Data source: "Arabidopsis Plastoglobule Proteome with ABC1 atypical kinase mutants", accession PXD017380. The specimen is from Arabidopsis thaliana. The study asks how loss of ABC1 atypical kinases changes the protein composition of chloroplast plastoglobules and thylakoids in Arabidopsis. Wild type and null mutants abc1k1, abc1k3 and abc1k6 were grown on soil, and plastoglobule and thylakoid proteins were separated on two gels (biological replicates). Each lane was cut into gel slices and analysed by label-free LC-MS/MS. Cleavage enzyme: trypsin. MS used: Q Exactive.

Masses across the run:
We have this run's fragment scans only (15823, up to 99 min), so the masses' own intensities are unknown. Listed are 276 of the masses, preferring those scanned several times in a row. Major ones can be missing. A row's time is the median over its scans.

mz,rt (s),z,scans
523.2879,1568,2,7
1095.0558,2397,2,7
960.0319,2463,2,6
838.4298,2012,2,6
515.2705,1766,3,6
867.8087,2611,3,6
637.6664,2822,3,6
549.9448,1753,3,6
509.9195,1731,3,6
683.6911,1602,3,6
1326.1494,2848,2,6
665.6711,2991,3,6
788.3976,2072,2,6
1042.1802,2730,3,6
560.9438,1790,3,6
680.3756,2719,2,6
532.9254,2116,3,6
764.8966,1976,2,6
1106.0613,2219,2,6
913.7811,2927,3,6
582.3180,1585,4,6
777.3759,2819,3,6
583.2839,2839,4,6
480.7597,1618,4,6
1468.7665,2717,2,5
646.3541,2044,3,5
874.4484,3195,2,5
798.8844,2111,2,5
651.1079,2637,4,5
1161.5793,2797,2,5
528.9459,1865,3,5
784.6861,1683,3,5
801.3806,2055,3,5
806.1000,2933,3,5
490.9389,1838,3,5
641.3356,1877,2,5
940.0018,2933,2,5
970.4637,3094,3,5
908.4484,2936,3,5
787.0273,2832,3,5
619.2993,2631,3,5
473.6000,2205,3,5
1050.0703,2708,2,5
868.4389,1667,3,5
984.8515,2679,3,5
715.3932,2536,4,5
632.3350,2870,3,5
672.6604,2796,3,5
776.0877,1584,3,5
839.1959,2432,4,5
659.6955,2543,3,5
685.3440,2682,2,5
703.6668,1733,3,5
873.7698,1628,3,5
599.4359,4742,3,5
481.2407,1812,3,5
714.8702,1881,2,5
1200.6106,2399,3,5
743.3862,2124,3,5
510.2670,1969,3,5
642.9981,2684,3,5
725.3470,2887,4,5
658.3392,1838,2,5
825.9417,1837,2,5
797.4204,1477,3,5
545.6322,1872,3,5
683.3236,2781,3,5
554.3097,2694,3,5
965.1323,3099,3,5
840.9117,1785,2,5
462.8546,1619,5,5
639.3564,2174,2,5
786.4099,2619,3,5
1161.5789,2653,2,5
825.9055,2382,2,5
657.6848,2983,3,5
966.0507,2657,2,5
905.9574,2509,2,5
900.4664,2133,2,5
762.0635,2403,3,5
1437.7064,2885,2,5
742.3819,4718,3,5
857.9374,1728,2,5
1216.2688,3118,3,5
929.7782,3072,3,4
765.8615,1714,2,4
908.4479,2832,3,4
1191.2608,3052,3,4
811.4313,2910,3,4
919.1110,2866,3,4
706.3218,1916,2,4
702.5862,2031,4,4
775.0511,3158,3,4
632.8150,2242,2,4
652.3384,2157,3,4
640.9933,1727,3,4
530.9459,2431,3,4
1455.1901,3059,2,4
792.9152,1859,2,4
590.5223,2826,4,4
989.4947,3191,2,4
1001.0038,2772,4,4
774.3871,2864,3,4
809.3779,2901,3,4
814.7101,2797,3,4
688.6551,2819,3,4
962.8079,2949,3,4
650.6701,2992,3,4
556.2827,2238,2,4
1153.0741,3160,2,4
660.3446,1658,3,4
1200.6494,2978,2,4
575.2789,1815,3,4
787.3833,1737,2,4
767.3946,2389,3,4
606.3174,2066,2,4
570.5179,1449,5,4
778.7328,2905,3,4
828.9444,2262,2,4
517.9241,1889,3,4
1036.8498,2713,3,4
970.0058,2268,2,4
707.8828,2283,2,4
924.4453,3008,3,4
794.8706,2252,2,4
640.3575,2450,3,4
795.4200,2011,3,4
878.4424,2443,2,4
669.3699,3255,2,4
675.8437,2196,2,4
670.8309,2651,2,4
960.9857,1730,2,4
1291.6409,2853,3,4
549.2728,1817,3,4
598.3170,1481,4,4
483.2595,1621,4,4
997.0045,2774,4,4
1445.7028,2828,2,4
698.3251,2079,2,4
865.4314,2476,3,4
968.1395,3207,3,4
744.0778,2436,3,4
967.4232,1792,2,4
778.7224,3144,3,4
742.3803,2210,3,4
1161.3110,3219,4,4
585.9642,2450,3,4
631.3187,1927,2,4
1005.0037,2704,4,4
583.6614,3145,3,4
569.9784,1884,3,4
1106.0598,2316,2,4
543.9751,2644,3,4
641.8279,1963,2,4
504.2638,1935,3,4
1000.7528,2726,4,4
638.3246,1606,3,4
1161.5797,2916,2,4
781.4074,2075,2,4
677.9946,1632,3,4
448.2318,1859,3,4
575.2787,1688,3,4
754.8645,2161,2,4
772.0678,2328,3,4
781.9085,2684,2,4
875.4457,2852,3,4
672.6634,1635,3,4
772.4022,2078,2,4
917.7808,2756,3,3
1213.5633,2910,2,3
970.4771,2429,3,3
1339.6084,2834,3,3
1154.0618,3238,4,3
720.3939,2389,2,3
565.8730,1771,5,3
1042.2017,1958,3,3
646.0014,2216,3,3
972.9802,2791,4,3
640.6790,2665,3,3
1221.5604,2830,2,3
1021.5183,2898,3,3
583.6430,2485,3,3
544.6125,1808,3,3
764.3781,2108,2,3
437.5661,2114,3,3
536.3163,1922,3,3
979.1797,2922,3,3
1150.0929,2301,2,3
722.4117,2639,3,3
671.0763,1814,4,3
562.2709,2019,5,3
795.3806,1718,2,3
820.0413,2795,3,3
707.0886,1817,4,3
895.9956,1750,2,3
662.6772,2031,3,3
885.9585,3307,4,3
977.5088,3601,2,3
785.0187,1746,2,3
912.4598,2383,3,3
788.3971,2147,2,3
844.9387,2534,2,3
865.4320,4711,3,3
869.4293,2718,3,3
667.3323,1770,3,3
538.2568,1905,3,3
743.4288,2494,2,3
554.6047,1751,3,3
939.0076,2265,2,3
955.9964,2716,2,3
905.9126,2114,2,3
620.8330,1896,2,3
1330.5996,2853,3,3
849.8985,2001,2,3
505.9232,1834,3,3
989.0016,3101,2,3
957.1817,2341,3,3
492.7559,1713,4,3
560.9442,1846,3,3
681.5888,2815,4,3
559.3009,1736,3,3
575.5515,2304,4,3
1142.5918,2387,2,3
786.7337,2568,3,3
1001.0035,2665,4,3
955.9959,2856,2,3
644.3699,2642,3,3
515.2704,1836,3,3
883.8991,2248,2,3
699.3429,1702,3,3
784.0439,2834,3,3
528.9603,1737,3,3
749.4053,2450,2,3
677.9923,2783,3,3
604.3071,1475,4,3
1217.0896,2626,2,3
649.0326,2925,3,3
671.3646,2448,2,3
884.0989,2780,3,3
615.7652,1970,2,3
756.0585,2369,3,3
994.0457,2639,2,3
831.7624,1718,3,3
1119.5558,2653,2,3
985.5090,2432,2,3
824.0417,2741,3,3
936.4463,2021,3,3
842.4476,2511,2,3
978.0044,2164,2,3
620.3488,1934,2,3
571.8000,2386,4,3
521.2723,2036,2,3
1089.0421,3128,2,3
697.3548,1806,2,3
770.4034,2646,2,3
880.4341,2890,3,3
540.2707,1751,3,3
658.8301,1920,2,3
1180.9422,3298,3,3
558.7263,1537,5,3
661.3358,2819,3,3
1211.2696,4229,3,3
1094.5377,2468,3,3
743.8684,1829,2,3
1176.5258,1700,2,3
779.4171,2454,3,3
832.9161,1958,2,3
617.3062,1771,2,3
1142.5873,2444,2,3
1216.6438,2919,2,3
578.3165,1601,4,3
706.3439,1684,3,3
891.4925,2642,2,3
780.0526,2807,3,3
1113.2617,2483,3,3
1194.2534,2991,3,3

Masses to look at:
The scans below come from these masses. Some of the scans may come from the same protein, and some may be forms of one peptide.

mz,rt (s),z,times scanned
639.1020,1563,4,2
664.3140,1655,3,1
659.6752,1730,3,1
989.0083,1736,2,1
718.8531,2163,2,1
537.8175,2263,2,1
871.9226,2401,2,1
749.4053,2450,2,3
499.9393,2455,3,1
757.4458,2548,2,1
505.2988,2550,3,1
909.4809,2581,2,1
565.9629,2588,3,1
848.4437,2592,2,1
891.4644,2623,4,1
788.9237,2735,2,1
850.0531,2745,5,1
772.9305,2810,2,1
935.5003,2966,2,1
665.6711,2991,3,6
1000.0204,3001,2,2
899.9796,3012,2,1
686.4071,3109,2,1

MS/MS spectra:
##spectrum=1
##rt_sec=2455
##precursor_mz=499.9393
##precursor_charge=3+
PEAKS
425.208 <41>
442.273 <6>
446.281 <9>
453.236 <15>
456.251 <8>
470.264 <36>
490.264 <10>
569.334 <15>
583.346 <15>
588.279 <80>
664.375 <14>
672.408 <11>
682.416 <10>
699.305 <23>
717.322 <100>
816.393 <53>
Peak assignments:
  588.28 y4
  717.32 y5
  816.39 y6
  470.26 b4
  583.35 b5
  682.42 b6
  699.31 y5-H2O
  453.24 b4-NH3
Suggested sequence: INELLVVEYYSR - secure, 99%

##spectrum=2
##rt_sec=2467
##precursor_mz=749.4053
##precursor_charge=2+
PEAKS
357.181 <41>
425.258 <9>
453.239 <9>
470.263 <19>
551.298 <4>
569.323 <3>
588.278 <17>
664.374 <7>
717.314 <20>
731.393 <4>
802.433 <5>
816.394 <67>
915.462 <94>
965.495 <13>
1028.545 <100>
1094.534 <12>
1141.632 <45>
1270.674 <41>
The same neutral mass as scan 1, at another charge and at about the same time. The peaks in common include that scan's b4, y4 and y6.
Peak assignments:
  588.28 y4
  816.39 y6
  915.46 y7
  1028.55 y8
  1141.63 y9
  1270.67 y10
  357.18 b3
  470.26 b4
  453.24 b4-NH3
Suggested sequence: INELLVVEYYSR - secure, 99%

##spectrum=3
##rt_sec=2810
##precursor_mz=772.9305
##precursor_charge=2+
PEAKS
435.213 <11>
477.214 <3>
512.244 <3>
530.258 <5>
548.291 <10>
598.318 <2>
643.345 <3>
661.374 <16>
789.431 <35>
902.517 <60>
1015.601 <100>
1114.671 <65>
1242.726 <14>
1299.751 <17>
Peak assignments:
  548.29 y4
  661.37 y5
  789.43 y6
  902.52 y7
  1015.60 y8
  1114.67 y9
  1242.73 y10
  1299.75 y11
  530.26 b6
  643.35 b7
  512.24 b6-H2O
Suggested sequence: GSTGQVLLQLLEMR - secure, 99%

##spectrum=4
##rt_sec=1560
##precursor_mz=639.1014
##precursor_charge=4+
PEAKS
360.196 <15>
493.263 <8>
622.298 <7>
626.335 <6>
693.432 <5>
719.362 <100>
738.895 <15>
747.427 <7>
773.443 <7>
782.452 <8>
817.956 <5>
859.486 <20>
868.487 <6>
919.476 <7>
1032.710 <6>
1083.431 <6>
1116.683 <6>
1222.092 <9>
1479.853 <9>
Peak assignments:
  493.26 y5
  622.30 y6
  719.36 y7
  919.48 y9
  782.45 b16^2
  817.96 b17^2
  868.49 b18^2
  773.44 b16-H2O^2
  859.49 b18-H2O^2
Suggested sequence: LKPVGTKPIPETSGSAATVPESSTAK - uncertain, 60%

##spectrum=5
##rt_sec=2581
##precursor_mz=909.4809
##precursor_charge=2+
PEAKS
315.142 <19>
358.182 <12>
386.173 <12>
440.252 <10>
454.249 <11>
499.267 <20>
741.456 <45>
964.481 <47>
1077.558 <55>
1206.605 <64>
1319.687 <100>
Peak assignments:
  964.48 y8
  1077.56 y9
  1206.61 y10
  1319.69 y11
  315.14 b3
  499.27 b5
Suggested sequence: WAGALLELSQFQTEPK - probable, 90%

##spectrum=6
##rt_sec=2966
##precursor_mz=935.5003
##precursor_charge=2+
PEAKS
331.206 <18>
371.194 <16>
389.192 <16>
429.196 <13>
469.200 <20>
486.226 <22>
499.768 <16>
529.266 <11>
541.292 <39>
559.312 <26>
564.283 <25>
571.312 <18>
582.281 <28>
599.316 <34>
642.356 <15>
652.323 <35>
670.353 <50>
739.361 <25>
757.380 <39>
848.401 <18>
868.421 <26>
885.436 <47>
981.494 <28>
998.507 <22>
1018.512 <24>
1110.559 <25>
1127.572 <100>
Peak assignments:
  331.21 y3
  371.19 b3
  486.23 b4
  599.32 b5
  670.35 b6
  757.38 b7
  885.44 b8
  998.51 b9
  1127.57 b10
  469.20 b4-NH3
  582.28 b5-NH3
  652.32 b6-H2O
  739.36 b7-H2O
  868.42 b8-NH3
  981.49 b9-NH3
  1110.56 b10-NH3
  571.31 a5
  642.36 a6
Suggested sequence: QLEDIASQLELGEIQLA - probable, 90%

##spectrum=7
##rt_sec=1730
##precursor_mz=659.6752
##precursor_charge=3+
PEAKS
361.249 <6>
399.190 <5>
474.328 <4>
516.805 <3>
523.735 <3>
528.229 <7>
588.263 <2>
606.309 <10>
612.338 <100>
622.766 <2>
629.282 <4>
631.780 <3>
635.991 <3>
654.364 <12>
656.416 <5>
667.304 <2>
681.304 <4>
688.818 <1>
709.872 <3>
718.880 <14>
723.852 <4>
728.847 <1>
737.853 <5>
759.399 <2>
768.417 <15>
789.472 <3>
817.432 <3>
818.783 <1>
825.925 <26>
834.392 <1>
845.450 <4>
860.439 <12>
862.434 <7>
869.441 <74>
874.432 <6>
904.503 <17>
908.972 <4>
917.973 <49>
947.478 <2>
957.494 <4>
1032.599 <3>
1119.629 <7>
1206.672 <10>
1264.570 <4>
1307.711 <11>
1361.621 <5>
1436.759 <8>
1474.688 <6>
Peak assignments:
  361.25 y3
  474.33 y4
  789.47 y7
  904.50 y8
  1032.60 y9
  516.81 y9^2
  1119.63 y10
  1206.67 y11
  1307.71 y12
  654.36 y12^2
  1436.76 y13
  718.88 y13^2
  768.42 y14^2
  825.93 y15^2
  869.44 y16^2
  917.97 y17^2
  709.87 y13-H2O^2
  759.40 y14-H2O^2
  860.44 y16-H2O^2
  908.97 y17-H2O^2
  399.19 int. PSDV
  528.23 int. PSDVE
  629.28 int. PSDVET
Suggested sequence: AAPSDVETSSKDESVLITK - secure, 99%

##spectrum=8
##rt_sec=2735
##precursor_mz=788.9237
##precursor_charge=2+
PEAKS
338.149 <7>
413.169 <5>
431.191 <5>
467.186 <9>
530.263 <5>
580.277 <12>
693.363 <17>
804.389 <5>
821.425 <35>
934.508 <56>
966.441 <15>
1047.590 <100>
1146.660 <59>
Compared with scan 3, the neutral mass is about 31.99 Da heavier. Shared peaks include scan 3's b6. Shifted by that mass: that scan's y4 to 580.28, y5 to 693.36, y6 to 821.43, y7 to 934.51, y8 to 1047.59.
Peak assignments:
  338.15 y2
  580.28 y4
  693.36 y5
  821.43 y6
  934.51 y7
  1047.59 y8
  1146.66 y9
  431.19 b5
  530.26 b6
  804.39 y6-NH3
Suggested sequence: GSTGQVLLQLLEM(+31.99)R - probable, 85%

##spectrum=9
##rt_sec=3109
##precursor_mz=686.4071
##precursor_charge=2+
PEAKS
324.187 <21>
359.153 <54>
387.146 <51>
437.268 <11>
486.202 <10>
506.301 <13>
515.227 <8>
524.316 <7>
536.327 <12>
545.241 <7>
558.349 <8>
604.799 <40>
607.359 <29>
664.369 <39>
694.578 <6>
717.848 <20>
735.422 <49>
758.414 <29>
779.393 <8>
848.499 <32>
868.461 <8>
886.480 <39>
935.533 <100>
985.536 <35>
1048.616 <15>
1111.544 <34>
Peak assignments:
  536.33 y4
  607.36 y5
  735.42 y6
  848.50 y7
  935.53 y8
  1048.62 y9
  324.19 b3
  437.27 b4
  524.32 b5
  506.30 b5-H2O
Suggested sequence: (-17.03)-QVLLSLQAFTLR - secure, 99%

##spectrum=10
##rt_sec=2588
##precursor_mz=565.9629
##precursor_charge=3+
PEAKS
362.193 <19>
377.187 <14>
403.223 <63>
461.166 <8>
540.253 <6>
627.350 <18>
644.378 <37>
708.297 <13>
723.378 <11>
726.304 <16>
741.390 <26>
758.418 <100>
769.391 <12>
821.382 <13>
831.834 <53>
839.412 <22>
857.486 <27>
Peak assignments:
  403.22 y3
  644.38 y5
  758.42 y6
  857.49 y7
  377.19 b3
  540.25 b4
  726.30 b6
  627.35 y5-NH3
  741.39 y6-NH3
  708.30 b6-H2O
  821.38 b7-H2O
Suggested sequence: TFQYEGLVNQIIDR - secure, 99%

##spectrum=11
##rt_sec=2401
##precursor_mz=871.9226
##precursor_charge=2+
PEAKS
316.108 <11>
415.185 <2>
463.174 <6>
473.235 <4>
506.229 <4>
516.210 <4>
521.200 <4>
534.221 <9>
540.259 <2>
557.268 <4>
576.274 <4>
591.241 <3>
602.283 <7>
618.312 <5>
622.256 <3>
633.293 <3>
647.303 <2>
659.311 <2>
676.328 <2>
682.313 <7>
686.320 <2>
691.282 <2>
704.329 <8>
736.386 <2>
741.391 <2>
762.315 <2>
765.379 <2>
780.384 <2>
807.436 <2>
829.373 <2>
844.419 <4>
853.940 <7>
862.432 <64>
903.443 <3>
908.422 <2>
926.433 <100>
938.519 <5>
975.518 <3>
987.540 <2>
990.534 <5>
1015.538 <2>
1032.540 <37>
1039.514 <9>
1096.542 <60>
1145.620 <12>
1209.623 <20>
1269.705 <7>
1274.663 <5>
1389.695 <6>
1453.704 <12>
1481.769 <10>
Peak assignments:
  682.31 y6
  829.37 y7
  926.43 y8
  1039.51 y9
  1096.54 y10
  1209.62 y11
  1453.70 y13
  534.22 b5
  647.30 b6
  704.33 b7
  618.31 y6-CH4SO
  765.38 y7-CH4SO
  862.43 y8-CH4SO
  908.42 y8-H2O
  975.52 y9-CH4SO
  1032.54 y10-CH4SO
  540.26 y10-NH3^2
  1145.62 y11-CH4SO
  1274.66 y12-CH4SO
  1389.70 y13-CH4SO
  516.21 b5-H2O
  686.32 b7-H2O
  506.23 a5
  676.33 a7
  415.19 int. DEIG
  622.26 int. PFM(+15.99)ET
Suggested sequence: AFADEIGIPFM(+15.99)ETSAK - probable, 90%

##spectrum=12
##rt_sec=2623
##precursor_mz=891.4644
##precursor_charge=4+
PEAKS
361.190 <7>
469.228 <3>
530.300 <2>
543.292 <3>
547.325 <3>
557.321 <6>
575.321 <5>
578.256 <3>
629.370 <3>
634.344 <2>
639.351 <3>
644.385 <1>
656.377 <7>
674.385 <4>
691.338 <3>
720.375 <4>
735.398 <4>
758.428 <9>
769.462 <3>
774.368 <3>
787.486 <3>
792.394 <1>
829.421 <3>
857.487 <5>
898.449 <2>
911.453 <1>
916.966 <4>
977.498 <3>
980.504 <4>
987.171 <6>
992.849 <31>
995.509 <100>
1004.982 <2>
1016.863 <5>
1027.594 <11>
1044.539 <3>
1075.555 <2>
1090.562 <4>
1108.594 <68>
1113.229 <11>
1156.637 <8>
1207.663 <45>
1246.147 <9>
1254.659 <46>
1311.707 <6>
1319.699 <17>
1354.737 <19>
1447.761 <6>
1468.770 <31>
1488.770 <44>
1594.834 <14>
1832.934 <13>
Peak assignments:
  857.49 y7
  1027.59 y9
  1156.64 y10
  1319.70 y11
  1447.76 y12
  1594.83 y13
  1832.93 y15
  916.97 y15^2
  1254.66 y21^2
  1488.77 y25^2
  992.85 y25^3
  1246.15 y21-NH3^2
  469.23 int. PEEL
Suggested sequence: LLDSSAPEELPNHLTLHTFQYEGLVNQIIDR - probable, 90%

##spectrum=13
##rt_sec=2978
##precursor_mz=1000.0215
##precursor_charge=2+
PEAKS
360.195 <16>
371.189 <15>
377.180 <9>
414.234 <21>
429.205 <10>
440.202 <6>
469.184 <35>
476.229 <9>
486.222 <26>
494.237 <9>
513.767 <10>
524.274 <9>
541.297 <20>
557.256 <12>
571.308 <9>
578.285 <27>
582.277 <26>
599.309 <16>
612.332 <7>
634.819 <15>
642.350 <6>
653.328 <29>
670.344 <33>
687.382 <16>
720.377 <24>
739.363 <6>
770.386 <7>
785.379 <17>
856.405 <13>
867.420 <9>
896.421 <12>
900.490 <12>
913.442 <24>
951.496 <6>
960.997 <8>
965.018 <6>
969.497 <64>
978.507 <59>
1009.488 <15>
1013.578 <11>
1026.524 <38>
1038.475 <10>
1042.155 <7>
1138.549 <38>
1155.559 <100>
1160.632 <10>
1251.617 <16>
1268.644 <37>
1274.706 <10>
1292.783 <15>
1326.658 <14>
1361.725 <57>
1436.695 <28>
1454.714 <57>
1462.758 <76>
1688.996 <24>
Relative to scan 6, the neutral mass is about 129.04 Da heavier. Recurring here: scan 6's b4, b5 and b6.
Peak assignments:
  486.22 b4
  599.31 b5
  670.34 b6
  785.38 b7
  913.44 b8
  1026.52 b9
  1155.56 b10
  1268.64 b11
  1454.71 b13
  414.23 y4-H2O
  582.28 b5-NH3
  1009.49 b9-NH3
  1251.62 b11-NH3
  1436.70 b13-H2O
  571.31 a5
  642.35 a6
Suggested sequence: QLEDIAS(+27.99)QLELGEIQLAT - probable, 90%

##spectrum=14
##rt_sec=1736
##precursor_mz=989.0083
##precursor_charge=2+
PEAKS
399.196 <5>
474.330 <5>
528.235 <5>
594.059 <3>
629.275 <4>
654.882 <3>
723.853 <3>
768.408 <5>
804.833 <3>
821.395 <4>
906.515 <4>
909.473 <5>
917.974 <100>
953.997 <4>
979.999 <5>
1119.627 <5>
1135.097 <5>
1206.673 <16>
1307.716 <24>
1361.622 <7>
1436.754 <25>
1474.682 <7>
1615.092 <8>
Same neutral mass as scan 7, in a different charge state and at about the same time. Recurring here: that scan's y4, y10, y11, y12, y13, y14^2 and y17^2.
Peak assignments:
  474.33 y4
  1119.63 y10
  1206.67 y11
  1307.72 y12
  1436.75 y13
  768.41 y14^2
  917.97 y17^2
  980.00 p-H2O^2
  528.24 int. PSDVE
Suggested sequence: AAPSDVETSSKDESVLITK - probable, 90%

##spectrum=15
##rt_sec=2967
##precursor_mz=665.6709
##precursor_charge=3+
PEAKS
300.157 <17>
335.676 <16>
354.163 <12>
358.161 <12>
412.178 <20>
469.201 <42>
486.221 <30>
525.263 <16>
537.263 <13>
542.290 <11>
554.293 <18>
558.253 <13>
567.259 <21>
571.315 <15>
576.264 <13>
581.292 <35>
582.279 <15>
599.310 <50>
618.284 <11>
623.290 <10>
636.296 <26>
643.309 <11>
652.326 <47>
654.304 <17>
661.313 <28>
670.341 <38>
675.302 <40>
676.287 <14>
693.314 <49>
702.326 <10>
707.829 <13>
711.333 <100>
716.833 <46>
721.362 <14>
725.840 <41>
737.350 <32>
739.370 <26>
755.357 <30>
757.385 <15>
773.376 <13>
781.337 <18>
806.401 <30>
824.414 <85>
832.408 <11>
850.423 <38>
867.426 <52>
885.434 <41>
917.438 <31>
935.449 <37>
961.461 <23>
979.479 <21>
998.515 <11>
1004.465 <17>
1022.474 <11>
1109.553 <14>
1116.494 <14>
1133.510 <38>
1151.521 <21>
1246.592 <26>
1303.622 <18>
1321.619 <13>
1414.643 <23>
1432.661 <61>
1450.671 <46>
Compared with scan 13, the neutral mass is about 4.04 Da lighter. Recurring here: that scan's b4, b5 and b6. Shifted by that mass: that scan's b10 to 1151.52, b13 to 1450.67.
Peak assignments:
  486.22 b4
  599.31 b5
  670.34 b6
  757.39 b7
  885.43 b8
  998.52 b9
  1151.52 b10
  1321.62 b12
  1450.67 b13
  979.48 y9-H2O
  354.16 b3-NH3
  469.20 b4-NH3
  581.29 b5-H2O
  582.28 b5-NH3
  652.33 b6-H2O
  739.37 b7-H2O
  867.43 b8-H2O
  1133.51 b10-H2O
  1246.59 b11-H2O
  1303.62 b12-H2O
  1432.66 b13-H2O
  571.32 a5
  300.16 int. DIA
  358.16 int. LED
Suggested sequence: QLEDIASQLELGEIQLAT + an aluminium ion in place of three protons (+23.958 Da) (site open) - probable, 90%

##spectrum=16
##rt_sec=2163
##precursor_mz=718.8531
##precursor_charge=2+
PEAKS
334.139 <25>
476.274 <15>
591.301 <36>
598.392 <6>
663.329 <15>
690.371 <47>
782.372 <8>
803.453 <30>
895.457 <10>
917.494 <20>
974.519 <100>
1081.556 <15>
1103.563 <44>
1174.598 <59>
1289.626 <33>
Peak assignments:
  476.27 y4
  591.30 y5
  690.37 y6
  803.45 y7
  917.49 y8
  974.52 y9
  1103.56 y10
  1174.60 y11
  1289.63 y12
  334.14 b3
Suggested sequence: FDAEGNLVDEVTK - secure, 99%

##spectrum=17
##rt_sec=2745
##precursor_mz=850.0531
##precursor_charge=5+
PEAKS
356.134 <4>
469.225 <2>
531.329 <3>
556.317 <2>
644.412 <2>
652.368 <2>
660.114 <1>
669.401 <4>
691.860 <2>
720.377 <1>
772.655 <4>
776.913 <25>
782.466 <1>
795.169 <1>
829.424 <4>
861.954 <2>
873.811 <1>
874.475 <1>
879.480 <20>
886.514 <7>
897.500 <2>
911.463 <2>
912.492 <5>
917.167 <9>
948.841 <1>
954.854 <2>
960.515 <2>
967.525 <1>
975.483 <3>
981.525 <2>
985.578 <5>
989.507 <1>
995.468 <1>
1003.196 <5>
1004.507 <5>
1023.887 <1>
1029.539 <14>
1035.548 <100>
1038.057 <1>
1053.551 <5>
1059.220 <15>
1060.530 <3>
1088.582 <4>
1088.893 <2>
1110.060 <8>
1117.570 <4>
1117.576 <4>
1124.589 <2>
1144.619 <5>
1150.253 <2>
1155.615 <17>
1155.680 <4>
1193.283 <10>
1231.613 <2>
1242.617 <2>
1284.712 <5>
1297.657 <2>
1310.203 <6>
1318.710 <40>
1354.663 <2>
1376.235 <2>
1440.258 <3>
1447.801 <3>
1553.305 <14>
Peak assignments:
  531.33 y4
  644.41 y5
  886.51 y7
  985.58 y8
  1155.68 y10
  1284.71 y11
  1447.80 y12
  861.95 y14^2
  912.49 y15^2
  1144.62 y19^2
  1318.71 y22^2
  879.48 y22^3
  917.17 y23^3
  1003.20 y25^3
  1035.55 y26^3
  1059.22 y27^3
  1193.28 y31^3
  556.32 b5
  669.40 b6
  782.47 b7
  897.50 b8
  1310.20 y22-NH3^2
  652.37 b6-NH3
  967.53 b9-NH3
  1053.55 b10-H2O
  1124.59 b11-H2O
Suggested sequence: TLVQNLLDSSAPEELPNHLTLHTFQYEGLVNQIIDRK - secure, 99%

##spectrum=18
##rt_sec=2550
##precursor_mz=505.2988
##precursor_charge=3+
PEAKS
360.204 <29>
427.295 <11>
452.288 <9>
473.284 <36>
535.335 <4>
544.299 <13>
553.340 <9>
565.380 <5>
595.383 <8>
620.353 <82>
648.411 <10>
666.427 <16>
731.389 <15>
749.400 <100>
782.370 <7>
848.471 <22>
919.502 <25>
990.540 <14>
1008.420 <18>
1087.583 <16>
Peak assignments:
  360.20 y3
  473.28 y4
  620.35 y5
  749.40 y6
  848.47 y7
  919.50 y8
  990.54 y9
  1087.58 y10
  544.30 y10^2
  427.30 b4
  595.38 b6
  666.43 b7
  731.39 y6-H2O
  648.41 b7-H2O
Suggested sequence: LVLTPAAVEFLNAR - secure, 99%

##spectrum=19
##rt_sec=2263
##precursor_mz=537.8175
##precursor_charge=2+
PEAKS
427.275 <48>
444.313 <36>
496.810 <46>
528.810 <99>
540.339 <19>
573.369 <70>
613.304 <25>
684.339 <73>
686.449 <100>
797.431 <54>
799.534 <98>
Peak assignments:
  444.31 y4
  573.37 y5
  686.45 y6
  799.53 y7
  613.30 b5-H2O
  684.34 b6-H2O
  797.43 b7-H2O
  528.81 p-H2O^2
Suggested sequence: QM(+15.99)ILEAILK - secure, 99%

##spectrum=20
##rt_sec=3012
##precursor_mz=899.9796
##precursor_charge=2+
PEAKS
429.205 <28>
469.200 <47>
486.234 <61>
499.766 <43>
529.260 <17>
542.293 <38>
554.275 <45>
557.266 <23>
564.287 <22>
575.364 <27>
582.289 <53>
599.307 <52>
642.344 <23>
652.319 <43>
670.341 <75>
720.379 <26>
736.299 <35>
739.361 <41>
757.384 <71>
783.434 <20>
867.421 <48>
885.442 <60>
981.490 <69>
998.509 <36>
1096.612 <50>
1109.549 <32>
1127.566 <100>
Relative to scan 6, the neutral mass is about 71.04 Da lighter. Recurring here: that scan's b5, b6, b7, b8, b9 and b10.
Peak assignments:
  599.31 b5
  670.34 b6
  757.38 b7
  885.44 b8
  998.51 b9
  1127.57 b10
  542.29 y5-NH3
  783.43 y7-H2O
  469.20 b4-NH3
  582.29 b5-NH3
  652.32 b6-H2O
  739.36 b7-H2O
  867.42 b8-H2O
  981.49 b9-NH3
  1109.55 b10-H2O
Suggested sequence: QLEDIASQLELGEIQL - probable, 90%

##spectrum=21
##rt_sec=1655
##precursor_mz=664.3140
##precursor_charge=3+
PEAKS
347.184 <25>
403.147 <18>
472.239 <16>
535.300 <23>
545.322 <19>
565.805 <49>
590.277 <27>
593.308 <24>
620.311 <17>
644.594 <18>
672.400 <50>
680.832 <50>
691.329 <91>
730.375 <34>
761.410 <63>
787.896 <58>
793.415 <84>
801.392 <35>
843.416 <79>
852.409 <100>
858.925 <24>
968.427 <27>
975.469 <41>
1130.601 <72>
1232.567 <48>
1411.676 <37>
Peak assignments:
  590.28 y5
  691.33 y6
  975.47 y9
  1232.57 y11
  680.83 y12^2
  730.38 y13^2
  787.90 y14^2
  852.41 y15^2
  843.42 y15-H2O^2
  403.15 int. SAED
  472.24 int. EDVK
Suggested sequence: (+42.01)-SSAEDVKEQGNLTNEAEK - probable, 90%

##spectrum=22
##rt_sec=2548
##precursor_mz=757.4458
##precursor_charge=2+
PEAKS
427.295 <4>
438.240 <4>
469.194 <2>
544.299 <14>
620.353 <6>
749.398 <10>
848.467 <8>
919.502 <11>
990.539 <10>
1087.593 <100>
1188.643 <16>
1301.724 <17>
The same neutral mass as scan 18, at another charge and at about the same time. Shared peaks include that scan's b4, y5, y6, y7, y8, y9, y10 and y10^2.
Peak assignments:
  620.35 y5
  749.40 y6
  848.47 y7
  919.50 y8
  990.54 y9
  1087.59 y10
  544.30 y10^2
  1188.64 y11
  1301.72 y12
  427.30 b4
Suggested sequence: LVLTPAAVEFLNAR - secure, 99%

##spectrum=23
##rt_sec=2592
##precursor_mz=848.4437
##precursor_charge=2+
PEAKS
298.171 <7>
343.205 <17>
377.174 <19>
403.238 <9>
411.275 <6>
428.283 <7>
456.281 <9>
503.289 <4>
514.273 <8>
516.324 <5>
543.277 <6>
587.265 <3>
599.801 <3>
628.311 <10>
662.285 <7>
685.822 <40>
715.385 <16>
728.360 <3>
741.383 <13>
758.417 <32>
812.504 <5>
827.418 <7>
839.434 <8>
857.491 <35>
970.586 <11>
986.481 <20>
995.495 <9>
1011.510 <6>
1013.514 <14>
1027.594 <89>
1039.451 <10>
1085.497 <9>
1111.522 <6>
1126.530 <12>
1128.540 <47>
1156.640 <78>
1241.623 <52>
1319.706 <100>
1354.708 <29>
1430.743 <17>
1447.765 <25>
Relative to scan 12, the neutral mass is about 1866.96 Da lighter. Shared peaks include that scan's y7, y9, y10, y11 and y12.
Peak assignments:
  403.24 y3
  516.32 y4
  758.42 y6
  857.49 y7
  970.59 y8
  1027.59 y9
  1156.64 y10
  1319.71 y11
  1447.77 y12
  741.38 y6-NH3
  1430.74 y12-NH3
  715.39 y12-H2O^2
  839.43 p-H2O^2
Suggested sequence: TFQYEGLVNQIIDR - secure, 99%

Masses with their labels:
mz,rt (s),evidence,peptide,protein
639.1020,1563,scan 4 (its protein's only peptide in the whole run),LKPVGTKPIPETSGSAATVPESSTAK (uncertain),"GEBPL, if the peptide is right (rests on one peptide)"
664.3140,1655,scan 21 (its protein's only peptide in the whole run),(+42.01)-SSAEDVKEQGNLTNEAEK,MHJ24.11 (rests on one peptide)
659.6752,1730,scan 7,AAPSDVETSSKDESVLITK,peptidylprolyl isomerase (A0A654EXL8)
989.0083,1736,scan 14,AAPSDVETSSKDESVLITK,peptidylprolyl isomerase (A0A654EXL8)
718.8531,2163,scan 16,FDAEGNLVDEVTK,NQR
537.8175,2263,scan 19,QM(+15.99)ILEAILK,TOM20-4
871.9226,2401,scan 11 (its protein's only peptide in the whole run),AFADEIGIPFM(+15.99)ETSAK,RABD2A (rests on one peptide)
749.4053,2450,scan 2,INELLVVEYYSR,rps4
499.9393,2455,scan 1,INELLVVEYYSR,rps4
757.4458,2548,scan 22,LVLTPAAVEFLNAR,RPL4
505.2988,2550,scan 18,LVLTPAAVEFLNAR,RPL4
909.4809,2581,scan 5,WAGALLELSQFQTEPK,TOM20-4
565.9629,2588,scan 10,TFQYEGLVNQIIDR,rps4
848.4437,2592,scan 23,TFQYEGLVNQIIDR,rps4
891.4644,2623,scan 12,LLDSSAPEELPNHLTLHTFQYEGLVNQIIDR,rps4
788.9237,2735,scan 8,GSTGQVLLQLLEM(+31.99)R,rps4
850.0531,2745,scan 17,TLVQNLLDSSAPEELPNHLTLHTFQYEGLVNQIIDRK,rps4
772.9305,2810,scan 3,GSTGQVLLQLLEMR,rps4
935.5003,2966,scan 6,QLEDIASQLELGEIQLA,ATPD
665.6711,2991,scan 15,"QLEDIASQLELGEIQLAT, carrying an aluminium ion in place of three protons (+23.958 Da) at an undetermined site",ATPD
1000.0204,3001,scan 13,QLEDIAS(+27.99)QLELGEIQLAT,ATPD
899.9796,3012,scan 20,QLEDIASQLELGEIQL,ATPD
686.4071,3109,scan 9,(-17.03)-QVLLSLQAFTLR,NQR

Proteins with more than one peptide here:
- Scans 1, 2, 3, 8, 10, 12, 17 and 23: 5 peptides of Small ribosomal subunit protein uS4c (rps4, P56799). These scans cover residues 77-90, 146-182 and 188-199 of its 201 residues.
- Scans 5 and 19: 2 peptides of Mitochondrial import receptor subunit TOM20-4 (TOM20-4, P82805). These scans cover residues 37-61 of its 187 residues.
- Scans 6, 13, 15 and 20: 3 peptides of ATP synthase subunit delta, chloroplastic (ATPD, Q9SSS9). These scans cover residues 217-234 of its 234 residues.
- Scans 9 and 16: 2 peptides of NADPH:quinone oxidoreductase (NQR, Q9LK88). These scans cover residues 164-176 and 181-192 of its 196 residues.